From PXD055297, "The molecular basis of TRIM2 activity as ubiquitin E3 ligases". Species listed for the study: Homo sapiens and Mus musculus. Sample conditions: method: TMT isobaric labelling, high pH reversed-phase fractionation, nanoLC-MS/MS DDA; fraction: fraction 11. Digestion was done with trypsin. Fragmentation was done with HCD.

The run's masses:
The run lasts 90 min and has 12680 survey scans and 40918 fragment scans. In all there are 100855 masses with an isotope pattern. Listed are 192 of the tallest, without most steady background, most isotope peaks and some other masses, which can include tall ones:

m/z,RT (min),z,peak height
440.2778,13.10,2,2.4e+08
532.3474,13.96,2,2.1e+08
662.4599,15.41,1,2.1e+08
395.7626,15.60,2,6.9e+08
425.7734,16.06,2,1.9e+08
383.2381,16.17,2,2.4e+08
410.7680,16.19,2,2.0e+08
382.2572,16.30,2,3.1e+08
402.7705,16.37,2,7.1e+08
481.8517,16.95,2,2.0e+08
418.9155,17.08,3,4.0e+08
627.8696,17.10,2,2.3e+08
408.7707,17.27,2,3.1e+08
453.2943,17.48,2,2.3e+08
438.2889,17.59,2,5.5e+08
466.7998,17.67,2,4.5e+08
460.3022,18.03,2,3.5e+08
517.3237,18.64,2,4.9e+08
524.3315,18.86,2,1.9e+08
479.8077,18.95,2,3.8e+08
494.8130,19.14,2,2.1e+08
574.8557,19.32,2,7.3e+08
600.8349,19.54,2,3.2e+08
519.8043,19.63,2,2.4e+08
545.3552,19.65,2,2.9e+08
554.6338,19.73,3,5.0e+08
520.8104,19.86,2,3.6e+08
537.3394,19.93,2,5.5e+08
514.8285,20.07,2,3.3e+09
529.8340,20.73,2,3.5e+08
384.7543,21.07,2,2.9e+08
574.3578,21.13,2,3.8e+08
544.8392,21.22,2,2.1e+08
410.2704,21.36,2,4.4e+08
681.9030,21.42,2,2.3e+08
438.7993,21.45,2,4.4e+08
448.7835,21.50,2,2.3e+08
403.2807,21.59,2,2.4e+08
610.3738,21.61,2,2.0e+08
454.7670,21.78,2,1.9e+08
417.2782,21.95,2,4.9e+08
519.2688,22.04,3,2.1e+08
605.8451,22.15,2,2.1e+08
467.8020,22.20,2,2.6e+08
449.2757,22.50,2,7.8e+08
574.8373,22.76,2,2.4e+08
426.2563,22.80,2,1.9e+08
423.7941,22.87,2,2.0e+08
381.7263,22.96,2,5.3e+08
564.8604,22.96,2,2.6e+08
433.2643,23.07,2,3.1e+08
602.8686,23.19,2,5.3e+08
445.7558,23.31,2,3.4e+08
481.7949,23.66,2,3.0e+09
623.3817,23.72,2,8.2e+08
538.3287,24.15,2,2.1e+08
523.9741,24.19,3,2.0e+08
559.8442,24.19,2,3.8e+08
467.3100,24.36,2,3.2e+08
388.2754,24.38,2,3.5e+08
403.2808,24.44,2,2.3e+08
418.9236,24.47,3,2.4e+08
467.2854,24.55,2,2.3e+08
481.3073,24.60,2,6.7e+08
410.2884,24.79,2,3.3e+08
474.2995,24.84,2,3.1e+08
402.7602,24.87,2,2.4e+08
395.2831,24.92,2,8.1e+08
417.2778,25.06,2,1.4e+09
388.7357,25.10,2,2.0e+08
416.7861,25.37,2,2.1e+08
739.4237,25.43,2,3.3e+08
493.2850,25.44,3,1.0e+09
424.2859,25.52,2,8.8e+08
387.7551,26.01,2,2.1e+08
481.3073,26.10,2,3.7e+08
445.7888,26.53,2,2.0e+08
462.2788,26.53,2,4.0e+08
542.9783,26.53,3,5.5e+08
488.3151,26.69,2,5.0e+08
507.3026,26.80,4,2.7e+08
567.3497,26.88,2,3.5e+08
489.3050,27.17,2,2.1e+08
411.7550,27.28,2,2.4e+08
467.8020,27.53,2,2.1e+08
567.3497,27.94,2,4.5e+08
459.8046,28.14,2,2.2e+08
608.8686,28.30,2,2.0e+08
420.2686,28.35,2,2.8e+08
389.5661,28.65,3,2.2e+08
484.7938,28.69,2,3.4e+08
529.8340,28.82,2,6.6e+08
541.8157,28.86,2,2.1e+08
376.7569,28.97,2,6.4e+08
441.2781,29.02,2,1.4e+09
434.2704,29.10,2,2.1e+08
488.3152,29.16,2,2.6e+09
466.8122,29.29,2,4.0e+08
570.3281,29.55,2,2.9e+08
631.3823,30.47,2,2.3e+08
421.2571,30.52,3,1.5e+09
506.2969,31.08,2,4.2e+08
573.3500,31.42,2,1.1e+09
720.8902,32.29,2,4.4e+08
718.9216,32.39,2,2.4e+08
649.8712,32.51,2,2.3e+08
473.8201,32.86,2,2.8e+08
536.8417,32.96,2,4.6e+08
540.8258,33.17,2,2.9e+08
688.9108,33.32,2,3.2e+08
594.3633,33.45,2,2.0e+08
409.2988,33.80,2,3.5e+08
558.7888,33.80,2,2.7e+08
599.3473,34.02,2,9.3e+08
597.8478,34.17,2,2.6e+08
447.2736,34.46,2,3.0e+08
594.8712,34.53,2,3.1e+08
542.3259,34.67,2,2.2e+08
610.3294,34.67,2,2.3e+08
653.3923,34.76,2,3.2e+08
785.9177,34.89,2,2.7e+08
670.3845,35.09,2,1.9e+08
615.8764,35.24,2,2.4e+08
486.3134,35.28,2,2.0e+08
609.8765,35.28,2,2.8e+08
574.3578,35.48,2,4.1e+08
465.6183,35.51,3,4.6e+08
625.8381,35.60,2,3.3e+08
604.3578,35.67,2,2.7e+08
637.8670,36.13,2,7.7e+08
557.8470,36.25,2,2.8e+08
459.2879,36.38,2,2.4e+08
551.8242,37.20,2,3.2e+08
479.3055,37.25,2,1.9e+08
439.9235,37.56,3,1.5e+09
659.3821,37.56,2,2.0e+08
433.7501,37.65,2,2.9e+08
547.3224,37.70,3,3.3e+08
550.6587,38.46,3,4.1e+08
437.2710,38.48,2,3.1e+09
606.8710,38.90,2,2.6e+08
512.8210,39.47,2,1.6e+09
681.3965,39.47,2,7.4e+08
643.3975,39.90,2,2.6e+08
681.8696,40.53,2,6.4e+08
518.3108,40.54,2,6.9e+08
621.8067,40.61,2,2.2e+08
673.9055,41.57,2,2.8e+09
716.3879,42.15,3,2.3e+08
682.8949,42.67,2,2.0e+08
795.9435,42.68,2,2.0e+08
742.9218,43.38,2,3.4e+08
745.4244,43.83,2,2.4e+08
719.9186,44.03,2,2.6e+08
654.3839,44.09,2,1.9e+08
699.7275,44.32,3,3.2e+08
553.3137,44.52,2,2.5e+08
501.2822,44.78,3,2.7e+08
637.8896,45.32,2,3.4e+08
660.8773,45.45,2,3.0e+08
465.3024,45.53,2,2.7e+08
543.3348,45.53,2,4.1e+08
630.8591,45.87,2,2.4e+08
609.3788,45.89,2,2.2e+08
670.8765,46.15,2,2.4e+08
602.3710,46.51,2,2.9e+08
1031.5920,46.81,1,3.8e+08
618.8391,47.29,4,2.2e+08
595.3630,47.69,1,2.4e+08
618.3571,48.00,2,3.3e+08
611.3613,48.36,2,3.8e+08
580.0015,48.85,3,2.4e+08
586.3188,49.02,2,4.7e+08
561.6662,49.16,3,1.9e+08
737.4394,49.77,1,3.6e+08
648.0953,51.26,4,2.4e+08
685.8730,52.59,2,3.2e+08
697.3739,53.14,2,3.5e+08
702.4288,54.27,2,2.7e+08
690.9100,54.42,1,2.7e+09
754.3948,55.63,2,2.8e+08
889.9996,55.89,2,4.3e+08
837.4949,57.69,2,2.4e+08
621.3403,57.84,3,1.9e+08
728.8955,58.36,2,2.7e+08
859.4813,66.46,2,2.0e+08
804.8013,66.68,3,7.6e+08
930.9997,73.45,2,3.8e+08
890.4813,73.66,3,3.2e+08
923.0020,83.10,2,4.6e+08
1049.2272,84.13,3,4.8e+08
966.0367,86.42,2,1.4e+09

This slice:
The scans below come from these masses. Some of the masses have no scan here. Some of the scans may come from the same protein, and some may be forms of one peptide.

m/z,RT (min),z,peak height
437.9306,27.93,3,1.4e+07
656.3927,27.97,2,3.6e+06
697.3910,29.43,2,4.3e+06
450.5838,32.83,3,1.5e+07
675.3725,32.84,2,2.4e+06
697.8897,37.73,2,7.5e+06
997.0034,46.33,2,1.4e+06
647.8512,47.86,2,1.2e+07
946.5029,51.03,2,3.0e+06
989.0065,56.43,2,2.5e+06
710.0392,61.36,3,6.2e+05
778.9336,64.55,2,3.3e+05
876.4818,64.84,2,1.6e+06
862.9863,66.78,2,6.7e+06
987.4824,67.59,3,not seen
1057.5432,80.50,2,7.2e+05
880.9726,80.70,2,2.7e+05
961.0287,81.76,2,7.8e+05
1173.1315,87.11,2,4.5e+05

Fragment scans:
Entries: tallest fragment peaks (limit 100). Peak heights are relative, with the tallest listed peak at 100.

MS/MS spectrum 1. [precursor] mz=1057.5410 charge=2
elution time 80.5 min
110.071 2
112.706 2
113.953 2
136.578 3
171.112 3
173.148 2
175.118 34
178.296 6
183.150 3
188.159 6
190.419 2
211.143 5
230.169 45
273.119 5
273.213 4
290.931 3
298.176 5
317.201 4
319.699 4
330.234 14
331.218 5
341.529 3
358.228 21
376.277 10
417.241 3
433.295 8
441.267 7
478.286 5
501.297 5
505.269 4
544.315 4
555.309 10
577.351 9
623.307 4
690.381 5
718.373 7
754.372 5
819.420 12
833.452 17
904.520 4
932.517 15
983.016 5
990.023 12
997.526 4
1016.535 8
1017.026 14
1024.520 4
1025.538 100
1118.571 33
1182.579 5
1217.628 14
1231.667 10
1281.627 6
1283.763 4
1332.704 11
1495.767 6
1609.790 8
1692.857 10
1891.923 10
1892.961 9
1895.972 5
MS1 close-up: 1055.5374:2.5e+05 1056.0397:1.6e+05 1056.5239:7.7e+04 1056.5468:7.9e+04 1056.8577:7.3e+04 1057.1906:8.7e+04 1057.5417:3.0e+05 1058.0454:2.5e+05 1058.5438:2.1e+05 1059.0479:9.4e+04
Proposed sequence: (tmt)-QM(ox)NYTIGEVPISFVDR
Probability: 99%
From: Dolichol-phosphate mannosyltransferase subunit 1 (Dpm1, O70152)
Explained peaks: 175.118 [y1], 623.307 [y5], 833.452 [y7], 932.517 [y8], 1118.571 [y10], 1231.667 [y11], 1332.704 [y12], 1495.767 [y13], 1609.790 [y14], 358.228 [b1], 505.269 [b2], 1182.579 [b8], 1281.627 [b9], 273.119 [y2-17], 1692.857 [y15-64], 441.267 [b2-64], 555.309 [b3-64], 718.373 [b4-64], 819.420 [b5-64], 1217.628 [b9-64], 330.234 [a1], 1025.538 [parent-64^2+], 298.176 [int. PIS], 230.169 [cleaved tag]

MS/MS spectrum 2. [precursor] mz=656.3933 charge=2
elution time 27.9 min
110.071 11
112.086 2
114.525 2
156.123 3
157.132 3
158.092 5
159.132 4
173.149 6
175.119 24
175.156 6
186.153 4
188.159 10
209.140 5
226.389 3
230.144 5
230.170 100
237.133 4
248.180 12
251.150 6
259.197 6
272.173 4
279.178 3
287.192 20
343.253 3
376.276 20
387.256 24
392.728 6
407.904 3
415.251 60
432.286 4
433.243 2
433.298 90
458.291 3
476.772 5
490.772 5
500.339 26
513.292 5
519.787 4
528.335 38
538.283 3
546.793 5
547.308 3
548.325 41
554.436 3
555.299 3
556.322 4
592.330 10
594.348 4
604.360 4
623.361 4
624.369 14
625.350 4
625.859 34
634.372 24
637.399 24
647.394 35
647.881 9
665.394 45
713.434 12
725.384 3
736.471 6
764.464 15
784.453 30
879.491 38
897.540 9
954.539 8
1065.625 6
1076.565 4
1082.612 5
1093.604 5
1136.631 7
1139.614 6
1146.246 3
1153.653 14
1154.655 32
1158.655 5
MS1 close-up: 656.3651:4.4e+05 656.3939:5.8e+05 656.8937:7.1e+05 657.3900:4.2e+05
Proposed sequence: (tmt)-GQLHVDGK(tmt)
Probability: 99%
From: Phosphoribosylformylglycinamidine synthase (Pfas, Q5SUR0)
Explained peaks: 376.276 [y1], 433.298 [y2], 548.325 [y3], 647.394 [y4], 784.453 [y5], 392.728 [y5^2+], 897.540 [y6], 287.192 [b1], 415.251 [b2], 528.335 [b3], 665.394 [b4], 764.464 [b5], 879.491 [b6], 259.197 [a1], 387.256 [a2], 500.339 [a3], 637.399 [a4], 736.471 [a5], 647.881 [parent-17^2+], 209.140 [int. HV-28], 237.133 [int. HV], 251.150 [int. LH], 110.071 [immonium H], 230.170 [cleaved tag]

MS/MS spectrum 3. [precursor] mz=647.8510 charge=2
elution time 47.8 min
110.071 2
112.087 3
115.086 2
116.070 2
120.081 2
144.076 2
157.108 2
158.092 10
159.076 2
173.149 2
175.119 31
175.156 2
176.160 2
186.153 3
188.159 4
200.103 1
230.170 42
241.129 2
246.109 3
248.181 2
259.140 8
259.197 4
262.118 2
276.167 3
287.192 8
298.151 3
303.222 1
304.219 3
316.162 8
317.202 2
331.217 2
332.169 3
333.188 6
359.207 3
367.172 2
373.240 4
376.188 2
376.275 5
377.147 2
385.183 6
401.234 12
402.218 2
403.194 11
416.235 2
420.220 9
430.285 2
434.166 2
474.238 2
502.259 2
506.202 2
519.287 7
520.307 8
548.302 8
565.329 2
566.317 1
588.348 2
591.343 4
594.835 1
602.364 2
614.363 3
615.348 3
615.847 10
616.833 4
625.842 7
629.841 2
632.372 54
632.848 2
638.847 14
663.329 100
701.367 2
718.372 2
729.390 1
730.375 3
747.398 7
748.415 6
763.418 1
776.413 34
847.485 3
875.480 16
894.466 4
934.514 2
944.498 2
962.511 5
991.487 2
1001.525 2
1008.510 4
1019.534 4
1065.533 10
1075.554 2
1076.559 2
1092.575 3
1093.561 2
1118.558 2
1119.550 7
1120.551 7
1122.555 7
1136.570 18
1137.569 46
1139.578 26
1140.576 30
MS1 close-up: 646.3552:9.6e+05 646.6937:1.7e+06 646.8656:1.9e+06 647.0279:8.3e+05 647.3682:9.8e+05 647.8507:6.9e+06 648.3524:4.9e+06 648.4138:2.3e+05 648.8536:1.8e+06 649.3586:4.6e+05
Proposed sequence: (tmt)-GNFDIVSGTR
Probability: 99%
From: Dolichol-phosphate mannosyltransferase subunit 1 (Dpm1, O70152)
Explained peaks: 175.119 [y1], 276.167 [y2], 333.188 [y3], 420.220 [y4], 519.287 [y5], 632.372 [y6], 747.398 [y7], 894.466 [y8], 1008.510 [y9], 287.192 [b1], 401.234 [b2], 548.302 [b3], 663.329 [b4], 776.413 [b5], 875.480 [b6], 962.511 [b7], 1019.534 [b8], 157.108 [y1-18], 158.092 [y1-17], 259.140 [y2-17], 316.162 [y3-17], 403.194 [y4-17], 502.259 [y5-17], 614.363 [y6-18], 615.348 [y6-17], 729.390 [y7-18], 730.375 [y7-17], 991.487 [y9-17], 944.498 [b7-18], 1001.525 [b8-18], 259.197 [a1], 373.240 [a2], 520.307 [a3], 748.415 [a5], 847.485 [a6], 934.514 [a7], 638.847 [parent-18^2+], 159.076 [int. GT], 246.109 [int. SGT], 262.118 [int. NF], 376.188 [int. FDI], 377.147 [int. NFD], 112.087 [immonium R-17], 120.081 [immonium F], 230.170 [cleaved tag]

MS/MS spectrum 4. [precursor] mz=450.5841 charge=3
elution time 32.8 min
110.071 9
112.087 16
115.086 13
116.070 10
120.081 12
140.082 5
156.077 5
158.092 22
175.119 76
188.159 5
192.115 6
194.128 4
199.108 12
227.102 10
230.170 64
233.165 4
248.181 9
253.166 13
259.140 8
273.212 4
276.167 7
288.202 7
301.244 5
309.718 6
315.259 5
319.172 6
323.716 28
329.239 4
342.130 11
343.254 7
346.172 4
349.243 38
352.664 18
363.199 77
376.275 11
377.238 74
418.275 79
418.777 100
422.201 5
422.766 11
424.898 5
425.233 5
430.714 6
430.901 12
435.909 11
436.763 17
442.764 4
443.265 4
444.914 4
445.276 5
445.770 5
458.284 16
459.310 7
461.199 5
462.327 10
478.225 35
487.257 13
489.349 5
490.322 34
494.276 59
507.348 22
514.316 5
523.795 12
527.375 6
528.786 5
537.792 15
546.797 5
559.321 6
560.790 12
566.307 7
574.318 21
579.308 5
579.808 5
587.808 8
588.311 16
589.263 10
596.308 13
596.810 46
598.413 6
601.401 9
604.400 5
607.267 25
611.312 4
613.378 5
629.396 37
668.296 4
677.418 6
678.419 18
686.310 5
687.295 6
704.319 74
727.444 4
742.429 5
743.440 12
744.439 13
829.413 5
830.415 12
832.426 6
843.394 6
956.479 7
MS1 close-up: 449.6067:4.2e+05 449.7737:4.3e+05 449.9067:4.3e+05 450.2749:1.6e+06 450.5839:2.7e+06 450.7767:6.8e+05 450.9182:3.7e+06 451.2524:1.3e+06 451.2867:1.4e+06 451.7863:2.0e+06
Proposed sequence: (tmt)-FLRPEDSTR
Probability: 99%
From: Phosphoribosylformylglycinamidine synthase (Pfas, Q5SUR0)
Explained peaks: 175.119 [y1], 276.167 [y2], 363.199 [y3], 478.225 [y4], 607.267 [y5], 704.319 [y6], 352.664 [y6^2+], 430.714 [y7^2+], 487.257 [y8^2+], 377.238 [b1], 490.322 [b2], 323.716 [b3^2+], 436.763 [b5^2+], 494.276 [b6^2+], 537.792 [b7^2+], 588.311 [b8^2+], 158.092 [y1-17], 259.140 [y2-17], 346.172 [y3-17], 461.199 [y4-17], 589.263 [y5-18], 686.310 [y6-18], 687.295 [y6-17], 843.394 [y7-17], 422.201 [y7-17^2+], 956.479 [y8-17], 629.396 [b3-17], 528.786 [b7-18^2+], 579.308 [b8-18^2+], 579.808 [b8-17^2+], 349.243 [a1], 462.327 [a2], 199.108 [int. PE-28], 227.102 [int. PE], 342.130 [int. PED], 112.087 [immonium R-17], 120.081 [immonium F], 230.170 [cleaved tag]

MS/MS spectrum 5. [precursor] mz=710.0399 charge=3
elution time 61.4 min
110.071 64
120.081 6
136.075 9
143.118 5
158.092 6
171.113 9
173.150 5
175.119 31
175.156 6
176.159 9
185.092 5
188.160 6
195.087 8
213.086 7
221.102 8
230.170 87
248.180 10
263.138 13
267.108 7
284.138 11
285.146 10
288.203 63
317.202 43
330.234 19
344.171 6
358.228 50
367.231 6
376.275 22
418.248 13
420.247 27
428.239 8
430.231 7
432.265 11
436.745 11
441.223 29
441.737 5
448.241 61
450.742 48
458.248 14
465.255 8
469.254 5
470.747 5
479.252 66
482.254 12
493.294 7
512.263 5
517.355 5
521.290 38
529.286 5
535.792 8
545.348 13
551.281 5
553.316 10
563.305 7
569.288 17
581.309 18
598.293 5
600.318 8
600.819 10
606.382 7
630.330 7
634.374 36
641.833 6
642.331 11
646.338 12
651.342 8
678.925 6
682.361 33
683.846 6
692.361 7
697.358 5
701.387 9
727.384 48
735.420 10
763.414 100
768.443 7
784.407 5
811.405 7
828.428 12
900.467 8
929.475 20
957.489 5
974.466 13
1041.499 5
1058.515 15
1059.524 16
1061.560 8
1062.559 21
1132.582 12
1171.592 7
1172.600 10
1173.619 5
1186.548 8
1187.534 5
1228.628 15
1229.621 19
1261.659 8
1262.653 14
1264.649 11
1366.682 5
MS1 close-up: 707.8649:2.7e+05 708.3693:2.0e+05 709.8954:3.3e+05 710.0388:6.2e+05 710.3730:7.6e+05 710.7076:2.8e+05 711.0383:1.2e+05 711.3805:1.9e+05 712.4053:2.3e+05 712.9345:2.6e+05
Proposed sequence: (tmt)-QYLEHGLETTPTAPWR
Probability: 99%
From: Serine/threonine-protein kinase SMG1 (Smg1, Q8BKX6)
Explained peaks: 175.119 [y1], 458.248 [y3], 529.286 [y4], 630.330 [y5], 727.384 [y6], 828.428 [y7], 929.475 [y8], 1058.515 [y9], 1171.592 [y10], 1228.628 [y11], 358.228 [b1], 521.290 [b2], 634.374 [b3], 763.414 [b4], 900.467 [b5], 450.742 [b5^2+], 957.489 [b6], 479.252 [b6^2+], 535.792 [b7^2+], 600.318 [b8^2+], 158.092 [y1-17], 344.171 [y2-17], 441.223 [y3-17], 512.263 [y4-17], 811.405 [y7-17], 1041.499 [y9-17], 441.737 [b5-18^2+], 470.747 [b6-17^2+], 641.833 [b9-18^2+], 642.331 [b9-17^2+], 692.361 [b10-18^2+], 330.234 [a1], 493.294 [a2], 606.382 [a3], 735.420 [a4], 143.118 [int. GL-28], 171.113 [int. GL], 195.087 [int. HG], 267.108 [int. EH], 284.138 [int. PW], 110.071 [immonium H], 136.075 [immonium Y], 230.170 [cleaved tag], 600.819 [b8^2+ 13C], 1059.524 [y9 13C], 1229.621 [y11 13C]

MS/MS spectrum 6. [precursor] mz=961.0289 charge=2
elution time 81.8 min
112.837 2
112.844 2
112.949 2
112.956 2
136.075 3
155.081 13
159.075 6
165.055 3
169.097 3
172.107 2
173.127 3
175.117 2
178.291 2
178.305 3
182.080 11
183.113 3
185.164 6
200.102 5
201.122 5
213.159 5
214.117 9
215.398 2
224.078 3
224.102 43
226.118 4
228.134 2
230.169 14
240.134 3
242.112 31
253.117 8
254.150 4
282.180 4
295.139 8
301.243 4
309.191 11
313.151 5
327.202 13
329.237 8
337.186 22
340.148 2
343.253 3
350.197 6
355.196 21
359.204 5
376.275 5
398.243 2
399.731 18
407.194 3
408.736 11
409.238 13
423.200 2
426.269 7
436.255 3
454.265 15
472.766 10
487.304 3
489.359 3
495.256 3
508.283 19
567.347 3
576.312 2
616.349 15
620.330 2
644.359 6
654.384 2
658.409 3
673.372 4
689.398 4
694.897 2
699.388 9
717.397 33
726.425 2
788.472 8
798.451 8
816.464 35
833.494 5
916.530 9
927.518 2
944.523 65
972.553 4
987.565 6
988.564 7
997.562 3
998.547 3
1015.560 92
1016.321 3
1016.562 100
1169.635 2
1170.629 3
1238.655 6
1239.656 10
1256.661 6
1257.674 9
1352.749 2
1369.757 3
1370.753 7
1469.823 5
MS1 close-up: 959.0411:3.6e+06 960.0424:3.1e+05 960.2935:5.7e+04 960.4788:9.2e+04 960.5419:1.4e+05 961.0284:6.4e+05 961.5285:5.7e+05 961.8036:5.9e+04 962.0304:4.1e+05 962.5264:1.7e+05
Proposed sequence: (tmt)-VGTETVQAPGSLVISAY
Probability: 99%
From: Phosphoribosylformylglycinamidine synthase (Pfas, Q5SUR0)
Explained peaks: 182.080 [y1], 253.117 [y2], 340.148 [y3], 329.237 [b1], 487.304 [b3], 616.349 [b4], 717.397 [b5], 816.464 [b6], 944.523 [b7], 1015.560 [b8], 1169.635 [b10], 1256.661 [b11], 1369.757 [b12], 699.388 [b5-18], 798.451 [b6-18], 1238.655 [b11-18], 301.243 [a1], 689.398 [a5], 788.472 [a6], 916.530 [a7], 987.565 [a8], 224.102 [int. PGS-18], 226.118 [int. APG], 242.112 [int. PGS], 313.151 [int. APGS], 355.196 [int. PGSL], 454.265 [int. PGSLV], 567.347 [int. PGSLVI], 136.075 [immonium Y], 230.169 [cleaved tag], 988.564 [a8 13C], 1016.562 [b8 13C], 1257.674 [b11 13C]

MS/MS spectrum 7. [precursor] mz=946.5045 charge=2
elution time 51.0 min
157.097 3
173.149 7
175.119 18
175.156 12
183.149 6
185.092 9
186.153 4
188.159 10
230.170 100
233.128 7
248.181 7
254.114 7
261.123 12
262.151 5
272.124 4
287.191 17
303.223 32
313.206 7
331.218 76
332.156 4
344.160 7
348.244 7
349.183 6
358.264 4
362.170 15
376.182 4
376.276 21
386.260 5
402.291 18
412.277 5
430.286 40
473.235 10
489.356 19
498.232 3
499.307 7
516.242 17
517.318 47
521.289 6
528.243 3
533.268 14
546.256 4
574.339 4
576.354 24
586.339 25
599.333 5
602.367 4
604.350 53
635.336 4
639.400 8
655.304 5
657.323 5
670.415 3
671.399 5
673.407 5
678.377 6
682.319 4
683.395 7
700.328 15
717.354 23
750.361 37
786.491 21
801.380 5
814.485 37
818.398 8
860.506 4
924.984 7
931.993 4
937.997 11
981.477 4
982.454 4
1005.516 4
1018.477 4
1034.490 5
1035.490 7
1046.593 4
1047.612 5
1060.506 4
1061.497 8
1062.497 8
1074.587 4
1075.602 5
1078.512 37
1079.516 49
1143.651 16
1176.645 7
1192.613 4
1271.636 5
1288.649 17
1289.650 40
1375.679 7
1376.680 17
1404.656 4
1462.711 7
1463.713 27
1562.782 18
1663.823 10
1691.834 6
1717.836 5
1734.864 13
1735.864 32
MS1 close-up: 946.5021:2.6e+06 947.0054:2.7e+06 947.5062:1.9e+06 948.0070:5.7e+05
Proposed sequence: (tmt)-TVSSPIPYTPSPSSSR
Probability: 99%
From: Coiled-coil domain-containing protein 6 (Ccdc6, D3YZP9)
Explained peaks: 175.119 [y1], 262.151 [y2], 349.183 [y3], 533.268 [y5], 717.354 [y7], 818.398 [y8], 1078.512 [y10], 1288.649 [y12], 1375.679 [y13], 1462.711 [y14], 331.218 [b1], 430.286 [b2], 517.318 [b3], 604.350 [b4], 814.485 [b6], 332.156 [y3-17], 516.242 [y5-17], 700.328 [y7-17], 801.380 [y8-17], 1060.506 [y10-18], 1061.497 [y10-17], 1271.636 [y12-17], 412.277 [b2-18], 499.307 [b3-18], 586.339 [b4-18], 683.395 [b5-18], 303.223 [a1], 402.291 [a2], 576.354 [a4], 786.491 [a6], 157.097 [int. SP-28], 185.092 [int. SP], 233.128 [int. PY-28], 254.114 [int. SSP-18], 261.123 [int. PY], 272.124 [int. SSP], 344.160 [int. PYT-18], 362.170 [int. PYT], 546.256 [int. PYTPS], 230.170 [cleaved tag], 1062.497 [y10-17 13C], 1079.516 [y10 13C]

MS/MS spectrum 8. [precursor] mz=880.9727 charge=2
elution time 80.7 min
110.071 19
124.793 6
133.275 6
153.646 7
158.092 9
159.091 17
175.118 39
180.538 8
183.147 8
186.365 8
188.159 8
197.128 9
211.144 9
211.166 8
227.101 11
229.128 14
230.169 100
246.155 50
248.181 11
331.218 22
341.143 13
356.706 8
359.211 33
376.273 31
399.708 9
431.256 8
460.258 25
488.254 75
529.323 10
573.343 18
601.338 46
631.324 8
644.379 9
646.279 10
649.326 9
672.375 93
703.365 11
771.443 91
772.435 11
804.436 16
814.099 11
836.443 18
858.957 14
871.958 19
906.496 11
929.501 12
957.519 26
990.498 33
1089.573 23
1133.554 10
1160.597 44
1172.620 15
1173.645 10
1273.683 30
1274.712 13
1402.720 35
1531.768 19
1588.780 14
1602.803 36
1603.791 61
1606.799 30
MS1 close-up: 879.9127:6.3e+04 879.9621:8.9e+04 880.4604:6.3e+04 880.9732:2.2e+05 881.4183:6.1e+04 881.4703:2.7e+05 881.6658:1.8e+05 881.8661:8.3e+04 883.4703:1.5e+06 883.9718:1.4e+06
Proposed sequence: (tmt)-EEIAVWTNLTEAR
Probability: 99%
From: Pituitary homeobox 2 (Pitx2, P97474) (or a close relative)
Explained peaks: 175.118 [y1], 246.155 [y2], 703.365 [y6], 990.498 [y8], 1089.573 [y9], 1160.597 [y10], 1273.683 [y11], 1402.720 [y12], 359.211 [b1], 488.254 [b2], 601.338 [b3], 672.375 [b4], 771.443 [b5], 957.519 [b6], 1172.620 [b8], 158.092 [y1-17], 229.128 [y2-17], 331.218 [a1], 460.258 [a2], 573.343 [a3], 644.379 [a4], 871.958 [parent-18^2+], 159.091 [immonium W], 230.169 [cleaved tag]

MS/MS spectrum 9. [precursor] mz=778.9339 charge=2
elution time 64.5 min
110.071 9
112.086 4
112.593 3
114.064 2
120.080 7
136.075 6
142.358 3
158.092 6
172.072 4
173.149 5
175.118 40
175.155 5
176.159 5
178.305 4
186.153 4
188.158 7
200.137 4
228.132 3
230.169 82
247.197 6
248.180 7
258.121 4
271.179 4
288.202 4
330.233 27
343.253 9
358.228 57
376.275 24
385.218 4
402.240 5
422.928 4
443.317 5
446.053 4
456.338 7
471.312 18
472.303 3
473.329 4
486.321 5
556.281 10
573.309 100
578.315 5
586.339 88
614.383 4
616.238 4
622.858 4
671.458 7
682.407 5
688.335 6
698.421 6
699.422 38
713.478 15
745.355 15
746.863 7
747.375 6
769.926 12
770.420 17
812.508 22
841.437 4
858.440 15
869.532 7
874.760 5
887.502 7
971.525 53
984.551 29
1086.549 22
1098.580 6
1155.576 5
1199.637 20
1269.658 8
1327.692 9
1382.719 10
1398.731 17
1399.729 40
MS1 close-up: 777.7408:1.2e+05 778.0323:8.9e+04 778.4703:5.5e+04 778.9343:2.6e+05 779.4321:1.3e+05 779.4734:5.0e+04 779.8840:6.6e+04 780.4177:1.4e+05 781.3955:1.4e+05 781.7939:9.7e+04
Proposed sequence: (tmt)-QLDILGDNGNLR
Probability: 99%
From: Janus kinase and microtubule interacting protein 2 (Jakmip2, D3YXK0)
Explained peaks: 175.118 [y1], 288.202 [y2], 573.309 [y5], 688.335 [y6], 745.355 [y7], 858.440 [y8], 971.525 [y9], 1086.549 [y10], 1199.637 [y11], 358.228 [b1], 471.312 [b2], 586.339 [b3], 699.422 [b4], 812.508 [b5], 869.532 [b6], 984.551 [b7], 1269.658 [b10], 158.092 [y1-17], 271.179 [y2-17], 385.218 [y3-17], 556.281 [y5-17], 330.233 [a1], 443.317 [a2], 769.926 [parent-18^2+], 770.420 [parent-17^2+], 172.072 [int. NG], 200.137 [int. NL-28], 228.132 [int. NL], 112.086 [immonium R-17], 230.169 [cleaved tag]

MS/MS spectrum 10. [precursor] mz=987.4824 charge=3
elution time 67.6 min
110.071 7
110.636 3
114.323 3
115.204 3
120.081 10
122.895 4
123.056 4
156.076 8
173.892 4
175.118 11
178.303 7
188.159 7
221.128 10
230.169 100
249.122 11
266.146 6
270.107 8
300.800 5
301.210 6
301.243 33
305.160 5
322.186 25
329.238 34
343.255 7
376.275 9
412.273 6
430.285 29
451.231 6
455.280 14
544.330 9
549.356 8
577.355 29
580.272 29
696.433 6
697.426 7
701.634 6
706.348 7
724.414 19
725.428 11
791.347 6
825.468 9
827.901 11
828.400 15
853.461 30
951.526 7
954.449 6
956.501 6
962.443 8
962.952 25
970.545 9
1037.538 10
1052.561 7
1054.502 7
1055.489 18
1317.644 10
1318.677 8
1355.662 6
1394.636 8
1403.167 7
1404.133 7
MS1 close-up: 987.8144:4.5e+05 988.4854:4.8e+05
Proposed sequence: (tmt)-VTFFEPSPGDENGTSNK(tmt)DEEFR
Probability: 99%
From: Double-stranded RNA-binding protein Staufen homolog 1 (Stau1, Q9Z108)
Explained peaks: 175.118 [y1], 322.186 [y2], 451.231 [y3], 580.272 [y4], 1052.561 [y6], 706.348 [y10^2+], 827.901 [y12^2+], 962.443 [y15^2+], 1054.502 [y17^2+], 329.238 [b1], 430.285 [b2], 577.355 [b3], 724.414 [b4], 853.461 [b5], 1037.538 [b7], 305.160 [y2-17], 412.273 [b2-18], 301.243 [a1], 549.356 [a3], 825.468 [a5], 221.128 [int. TF-28], 249.122 [int. TF], 270.107 [int. PGD], 120.081 [immonium F], 230.169 [cleaved tag], 828.400 [y12^2+ 13C]

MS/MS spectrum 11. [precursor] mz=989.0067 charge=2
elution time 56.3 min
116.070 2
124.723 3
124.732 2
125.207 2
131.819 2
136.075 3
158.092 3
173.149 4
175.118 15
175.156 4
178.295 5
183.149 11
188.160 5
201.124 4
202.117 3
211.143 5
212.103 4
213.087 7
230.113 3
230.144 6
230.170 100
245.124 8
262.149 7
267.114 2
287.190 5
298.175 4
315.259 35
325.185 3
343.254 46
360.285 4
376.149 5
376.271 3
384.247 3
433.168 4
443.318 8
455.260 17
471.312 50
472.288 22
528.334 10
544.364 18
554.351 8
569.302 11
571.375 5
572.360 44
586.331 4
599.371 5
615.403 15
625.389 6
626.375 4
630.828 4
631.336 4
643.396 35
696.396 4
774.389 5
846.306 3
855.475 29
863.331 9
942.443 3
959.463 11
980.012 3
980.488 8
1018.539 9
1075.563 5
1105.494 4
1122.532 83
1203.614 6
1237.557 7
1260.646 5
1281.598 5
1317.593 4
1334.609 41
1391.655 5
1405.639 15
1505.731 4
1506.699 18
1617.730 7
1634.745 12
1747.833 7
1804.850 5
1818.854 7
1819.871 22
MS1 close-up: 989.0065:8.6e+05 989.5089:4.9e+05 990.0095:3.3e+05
Proposed sequence: (tmt)-LQTAPDYGQGMNPISR
Probability: 99%
From: a variant or close relative of Double-stranded RNA-binding protein Staufen homolog 1 (Stau1, Q9Z108)
Explained peaks: 175.118 [y1], 262.149 [y2], 472.288 [y4], 586.331 [y5], 774.389 [y7], 959.463 [y9], 1122.532 [y10], 1237.557 [y11], 1334.609 [y12], 1405.639 [y13], 1506.699 [y14], 1634.745 [y15], 343.254 [b1], 471.312 [b2], 572.360 [b3], 643.396 [b4], 855.475 [b6], 1018.539 [b7], 1075.563 [b8], 1203.614 [b9], 1260.646 [b10], 1505.731 [b12], 158.092 [y1-17], 245.124 [y2-17], 455.260 [y4-17], 569.302 [y5-17], 942.443 [y9-17], 1105.494 [y10-17], 1317.593 [y12-17], 1617.730 [y15-17], 554.351 [b3-18], 625.389 [b4-18], 626.375 [b4-17], 315.259 [a1], 443.318 [a2], 544.364 [a3], 615.403 [a4], 980.012 [parent-18^2+], 980.488 [parent-17^2+], 183.149 [int. PI-28], 201.124 [int. IS], 202.117 [int. QT-28], 211.143 [int. PI], 212.103 [int. NP], 213.087 [int. PD], 230.113 [int. QT], 298.175 [int. PIS], 325.185 [int. NPI], 376.149 [int. PDY], 433.168 [int. PDYG], 136.075 [immonium Y], 230.170 [cleaved tag]

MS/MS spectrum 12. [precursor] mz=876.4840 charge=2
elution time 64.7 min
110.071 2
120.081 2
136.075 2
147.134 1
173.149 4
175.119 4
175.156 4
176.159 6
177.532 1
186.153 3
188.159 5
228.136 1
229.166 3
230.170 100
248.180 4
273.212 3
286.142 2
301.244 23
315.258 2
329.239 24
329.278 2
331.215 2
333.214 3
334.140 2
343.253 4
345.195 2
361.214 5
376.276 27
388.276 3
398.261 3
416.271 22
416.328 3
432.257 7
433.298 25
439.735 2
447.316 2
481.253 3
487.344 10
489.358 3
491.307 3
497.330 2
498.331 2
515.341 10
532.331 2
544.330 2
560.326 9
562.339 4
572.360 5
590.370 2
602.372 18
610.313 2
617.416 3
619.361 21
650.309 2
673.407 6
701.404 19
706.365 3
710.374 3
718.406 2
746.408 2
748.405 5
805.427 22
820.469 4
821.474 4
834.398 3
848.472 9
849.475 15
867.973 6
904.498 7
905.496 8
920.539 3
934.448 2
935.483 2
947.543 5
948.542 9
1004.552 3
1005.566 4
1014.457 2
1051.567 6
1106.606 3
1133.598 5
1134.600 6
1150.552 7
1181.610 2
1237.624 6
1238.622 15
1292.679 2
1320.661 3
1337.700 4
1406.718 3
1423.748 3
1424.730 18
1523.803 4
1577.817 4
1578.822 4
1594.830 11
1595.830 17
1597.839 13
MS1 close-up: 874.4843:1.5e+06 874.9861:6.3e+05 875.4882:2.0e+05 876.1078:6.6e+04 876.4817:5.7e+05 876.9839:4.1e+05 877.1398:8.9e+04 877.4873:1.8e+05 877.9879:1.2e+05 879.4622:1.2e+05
Proposed sequence: (tmt)-VSVGEFVGEGEGK(tmt)
Probability: 99%
From: Double-stranded RNA-binding protein Staufen homolog 1 (Stau1, Q9Z108)
Explained peaks: 376.276 [y1], 433.298 [y2], 562.339 [y3], 619.361 [y4], 748.405 [y5], 805.427 [y6], 904.498 [y7], 1051.567 [y8], 1237.624 [y10], 329.239 [b1], 416.271 [b2], 515.341 [b3], 572.360 [b4], 701.404 [b5], 848.472 [b6], 947.543 [b7], 1133.598 [b9], 544.330 [y3-18], 610.313 [y10-18^2+], 398.261 [b2-18], 497.330 [b3-18], 301.244 [a1], 388.276 [a2], 487.344 [a3], 673.407 [a5], 867.973 [parent-17^2+], 286.142 [int. VGE], 334.140 [int. GEF], 120.081 [immonium F], 230.170 [cleaved tag], 1134.600 [b9 13C]

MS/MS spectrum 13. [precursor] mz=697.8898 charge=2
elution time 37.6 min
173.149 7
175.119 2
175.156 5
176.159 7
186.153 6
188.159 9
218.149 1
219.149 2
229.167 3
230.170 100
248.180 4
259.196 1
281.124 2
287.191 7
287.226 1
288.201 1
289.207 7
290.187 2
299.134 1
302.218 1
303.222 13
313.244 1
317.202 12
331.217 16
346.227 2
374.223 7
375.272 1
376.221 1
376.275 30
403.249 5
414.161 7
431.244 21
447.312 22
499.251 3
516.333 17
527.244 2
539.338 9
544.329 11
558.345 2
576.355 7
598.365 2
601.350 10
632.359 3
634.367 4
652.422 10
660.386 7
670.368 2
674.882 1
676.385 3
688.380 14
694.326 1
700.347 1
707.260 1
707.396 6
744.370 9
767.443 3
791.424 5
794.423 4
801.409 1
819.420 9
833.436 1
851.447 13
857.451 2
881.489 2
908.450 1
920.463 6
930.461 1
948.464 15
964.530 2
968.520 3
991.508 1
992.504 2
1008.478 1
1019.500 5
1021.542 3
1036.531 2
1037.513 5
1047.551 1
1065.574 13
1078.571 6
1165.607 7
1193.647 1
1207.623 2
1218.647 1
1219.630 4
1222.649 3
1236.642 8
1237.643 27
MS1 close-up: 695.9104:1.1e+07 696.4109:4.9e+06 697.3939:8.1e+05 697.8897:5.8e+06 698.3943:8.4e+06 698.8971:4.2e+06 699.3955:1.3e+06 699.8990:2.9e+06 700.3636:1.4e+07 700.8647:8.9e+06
Proposed sequence: (tmt)-SGGIGSMEAK(tmt)
Probability: 99%
From: Phosphoribosylformylglycinamidine synthase (Pfas, Q5SUR0)
Explained peaks: 376.275 [y1], 447.312 [y2], 576.355 [y3], 707.396 [y4], 794.423 [y5], 851.447 [y6], 964.530 [y7], 1078.571 [y9], 317.202 [b1], 374.223 [b2], 431.244 [b3], 544.329 [b4], 601.350 [b5], 688.380 [b6], 819.420 [b7], 948.464 [b8], 1019.500 [b9], 558.345 [y3-18], 833.436 [y6-18], 670.368 [b6-18], 801.409 [b7-18], 930.461 [b8-18], 289.207 [a1], 346.227 [a2], 403.249 [a3], 516.333 [a4], 660.386 [a6], 791.424 [a7], 920.463 [a8], 991.508 [a9], 230.170 [cleaved tag], 992.504 [a9 13C]

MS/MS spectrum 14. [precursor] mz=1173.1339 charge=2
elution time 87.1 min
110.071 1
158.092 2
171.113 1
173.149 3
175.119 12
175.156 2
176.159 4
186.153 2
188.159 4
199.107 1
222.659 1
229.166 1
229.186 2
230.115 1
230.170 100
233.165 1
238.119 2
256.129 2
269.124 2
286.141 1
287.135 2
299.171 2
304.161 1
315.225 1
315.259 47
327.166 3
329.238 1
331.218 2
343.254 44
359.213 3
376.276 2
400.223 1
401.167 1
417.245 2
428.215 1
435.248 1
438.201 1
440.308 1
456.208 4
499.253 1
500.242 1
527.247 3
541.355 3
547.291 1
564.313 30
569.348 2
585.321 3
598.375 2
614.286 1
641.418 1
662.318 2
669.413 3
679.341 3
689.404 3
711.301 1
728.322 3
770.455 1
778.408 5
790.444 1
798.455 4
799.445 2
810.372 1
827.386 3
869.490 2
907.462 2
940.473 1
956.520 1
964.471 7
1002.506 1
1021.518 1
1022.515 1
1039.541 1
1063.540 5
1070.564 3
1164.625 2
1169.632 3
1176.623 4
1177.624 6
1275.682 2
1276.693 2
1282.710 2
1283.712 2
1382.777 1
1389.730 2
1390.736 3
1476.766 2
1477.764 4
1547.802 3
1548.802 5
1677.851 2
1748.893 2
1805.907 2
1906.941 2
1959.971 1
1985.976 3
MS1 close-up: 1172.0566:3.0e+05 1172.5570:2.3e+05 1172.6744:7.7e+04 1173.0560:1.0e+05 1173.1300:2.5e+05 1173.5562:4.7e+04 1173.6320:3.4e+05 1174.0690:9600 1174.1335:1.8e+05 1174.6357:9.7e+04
Proposed sequence: (tmt)-IPTGAEASNVLVGEVDFLER
Probability: 99%
From: Sodium bicarbonate cotransporter 3 (Slc4a7, Q8BTY2)
Explained peaks: 175.119 [y1], 304.161 [y2], 417.245 [y3], 564.313 [y4], 679.341 [y5], 778.408 [y6], 964.471 [y8], 1063.540 [y9], 1176.623 [y10], 1275.682 [y11], 1389.730 [y12], 1476.766 [y13], 1547.802 [y14], 343.254 [b1], 440.308 [b2], 541.355 [b3], 598.375 [b4], 669.413 [b5], 798.455 [b6], 869.490 [b7], 956.520 [b8], 1070.564 [b9], 1169.632 [b10], 1282.710 [b11], 158.092 [y1-17], 287.135 [y2-17], 400.223 [y3-17], 547.291 [y4-17], 662.318 [y5-17], 1985.976 [y19-17], 315.259 [a1], 641.418 [a5], 770.455 [a6], 1164.625 [parent-17^2+], 171.113 [int. PT-28], 199.107 [int. PT], 230.115 [int. TGA], 238.119 [int. PTG-18], 256.129 [int. PTG], 286.141 [int. VGE], 327.166 [int. PTGA], 401.167 [int. GEVD], 456.208 [int. PTGAE], 527.247 [int. PTGAEA], 230.170 [cleaved tag], 1177.624 [y10 13C], 1276.693 [y11 13C], 1283.712 [b11 13C], 1390.736 [y12 13C]

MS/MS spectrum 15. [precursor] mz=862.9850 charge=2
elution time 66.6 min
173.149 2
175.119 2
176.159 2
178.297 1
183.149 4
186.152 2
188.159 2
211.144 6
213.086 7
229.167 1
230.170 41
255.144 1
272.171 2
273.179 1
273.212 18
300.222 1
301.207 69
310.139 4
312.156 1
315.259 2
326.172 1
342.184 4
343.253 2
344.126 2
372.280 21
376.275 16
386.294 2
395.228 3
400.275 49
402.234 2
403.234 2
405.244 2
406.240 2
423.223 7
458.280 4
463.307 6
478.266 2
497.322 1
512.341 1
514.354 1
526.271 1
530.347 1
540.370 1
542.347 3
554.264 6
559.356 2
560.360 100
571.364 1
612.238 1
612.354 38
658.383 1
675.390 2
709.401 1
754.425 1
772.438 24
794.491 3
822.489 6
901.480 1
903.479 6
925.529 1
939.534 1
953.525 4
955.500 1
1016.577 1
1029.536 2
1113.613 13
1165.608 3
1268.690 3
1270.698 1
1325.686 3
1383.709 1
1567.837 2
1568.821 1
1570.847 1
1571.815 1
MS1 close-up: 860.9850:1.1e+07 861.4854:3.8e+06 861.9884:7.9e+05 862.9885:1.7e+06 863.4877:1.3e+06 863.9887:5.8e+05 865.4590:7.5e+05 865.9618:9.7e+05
Proposed sequence: (tmt)-AVPDPLMPDPSK(tmt)
Probability: 99%
From: Interferon-inducible double-stranded RNA-dependent protein kinase activator A (Prkra, Q9WTX2)
Explained peaks: 376.275 [y1], 463.307 [y2], 560.360 [y3], 675.390 [y4], 772.438 [y5], 903.479 [y6], 1113.613 [y8], 1325.686 [y10], 301.207 [b1], 400.275 [b2], 497.322 [b3], 612.354 [b4], 709.401 [b5], 822.489 [b6], 953.525 [b7], 1165.608 [b9], 542.347 [y3-18], 754.425 [y5-18], 273.212 [a1], 372.280 [a2], 794.491 [a6], 925.529 [a7], 183.149 [int. PL-28], 211.144 [int. PL], 213.086 [int. PD], 310.139 [int. PDP], 312.156 [int. VPD], 326.172 [int. DPL], 342.184 [int. PLM], 344.126 [int. MPD], 423.223 [int. PDPL], 554.264 [int. PDPLM], 230.170 [cleaved tag]

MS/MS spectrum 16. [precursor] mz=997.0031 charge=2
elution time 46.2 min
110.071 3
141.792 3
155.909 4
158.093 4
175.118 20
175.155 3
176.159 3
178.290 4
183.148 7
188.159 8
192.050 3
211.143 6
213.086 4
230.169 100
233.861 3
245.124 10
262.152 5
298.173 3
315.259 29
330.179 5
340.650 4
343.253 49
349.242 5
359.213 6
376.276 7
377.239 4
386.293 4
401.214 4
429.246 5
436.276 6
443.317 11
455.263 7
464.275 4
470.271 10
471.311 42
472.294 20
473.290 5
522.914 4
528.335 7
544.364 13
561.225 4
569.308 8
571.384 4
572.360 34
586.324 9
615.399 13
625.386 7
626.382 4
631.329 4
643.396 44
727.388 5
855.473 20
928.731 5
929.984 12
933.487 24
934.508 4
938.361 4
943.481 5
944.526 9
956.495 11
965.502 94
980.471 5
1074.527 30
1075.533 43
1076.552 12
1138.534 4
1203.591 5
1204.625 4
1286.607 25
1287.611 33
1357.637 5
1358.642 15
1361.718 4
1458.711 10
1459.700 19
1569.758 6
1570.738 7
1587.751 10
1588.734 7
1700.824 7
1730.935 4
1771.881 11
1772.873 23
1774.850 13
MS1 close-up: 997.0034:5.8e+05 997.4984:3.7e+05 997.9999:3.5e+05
Relative to scan 11, the neutral mass is about 15.99 Da heavier. Shared peaks include that scan's b1, b2, b3, b4, b6, y1, y2 and y5. Shifted by that mass: that scan's y10 to 1138.534.
Proposed sequence: (tmt)-LQTAPDYGQGM(ox)NPISR
Probability: 99%
From: a variant or close relative of Double-stranded RNA-binding protein Staufen homolog 1 (Stau1, Q9Z108)
Explained peaks: 175.118 [y1], 262.152 [y2], 586.324 [y5], 1138.534 [y10], 343.253 [b1], 471.311 [b2], 572.360 [b3], 643.396 [b4], 855.473 [b6], 158.093 [y1-17], 245.124 [y2-17], 455.263 [y4-17], 569.308 [y5-17], 1074.527 [y10-64], 1286.607 [y12-64], 1357.637 [y13-64], 625.386 [b4-18], 315.259 [a1], 443.317 [a2], 544.364 [a3], 615.399 [a4], 298.173 [int. PIS], 561.225 [int. PDYGQ], 230.169 [cleaved tag], 1287.611 [y12-64 13C]

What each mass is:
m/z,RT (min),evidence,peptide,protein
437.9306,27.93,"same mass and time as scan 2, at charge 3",(tmt)-GQLHVDGK(tmt),Pfas
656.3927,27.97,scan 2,(tmt)-GQLHVDGK(tmt),Pfas
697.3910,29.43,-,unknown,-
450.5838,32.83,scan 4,(tmt)-FLRPEDSTR,Pfas
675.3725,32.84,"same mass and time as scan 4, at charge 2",(tmt)-FLRPEDSTR,Pfas
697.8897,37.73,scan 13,(tmt)-SGGIGSMEAK(tmt),Pfas
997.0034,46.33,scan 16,(tmt)-LQTAPDYGQGM(ox)NPISR,a variant or close relative of Stau1
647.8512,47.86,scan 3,(tmt)-GNFDIVSGTR,Dpm1
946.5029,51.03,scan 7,(tmt)-TVSSPIPYTPSPSSSR,Ccdc6
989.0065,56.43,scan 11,(tmt)-LQTAPDYGQGMNPISR,a variant or close relative of Stau1
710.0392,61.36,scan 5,(tmt)-QYLEHGLETTPTAPWR,Smg1
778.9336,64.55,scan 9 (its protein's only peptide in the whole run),(tmt)-QLDILGDNGNLR,Jakmip2 (rests on one peptide)
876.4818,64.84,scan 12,(tmt)-VSVGEFVGEGEGK(tmt),Stau1
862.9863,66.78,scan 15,(tmt)-AVPDPLMPDPSK(tmt),Prkra
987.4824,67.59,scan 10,(tmt)-VTFFEPSPGDENGTSNK(tmt)DEEFR,Stau1
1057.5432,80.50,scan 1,(tmt)-QM(ox)NYTIGEVPISFVDR,Dpm1
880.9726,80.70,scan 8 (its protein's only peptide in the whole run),(tmt)-EEIAVWTNLTEAR,Pitx2 (or a close relative) (rests on one peptide)
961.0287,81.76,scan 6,(tmt)-VGTETVQAPGSLVISAY,Pfas
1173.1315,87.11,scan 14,(tmt)-IPTGAEASNVLVGEVDFLER,Slc4a7

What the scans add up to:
- Scans 1 and 3: 2 peptides of Dolichol-phosphate mannosyltransferase subunit 1 (Dpm1, O70152). These scans cover residues 138-147 and 219-234 of its 260 residues.
- Scans 2, 4, 6 and 13: 4 peptides of Phosphoribosylformylglycinamidine synthase (Pfas, Q5SUR0). These scans cover residues 237-244, 283-291, 427-436 and 811-827 of its 1337 residues.
- Scans 10, 11, 12 and 16: 3 peptides of Double-stranded RNA-binding protein Staufen homolog 1 (Stau1, Q9Z108) or of its close relatives.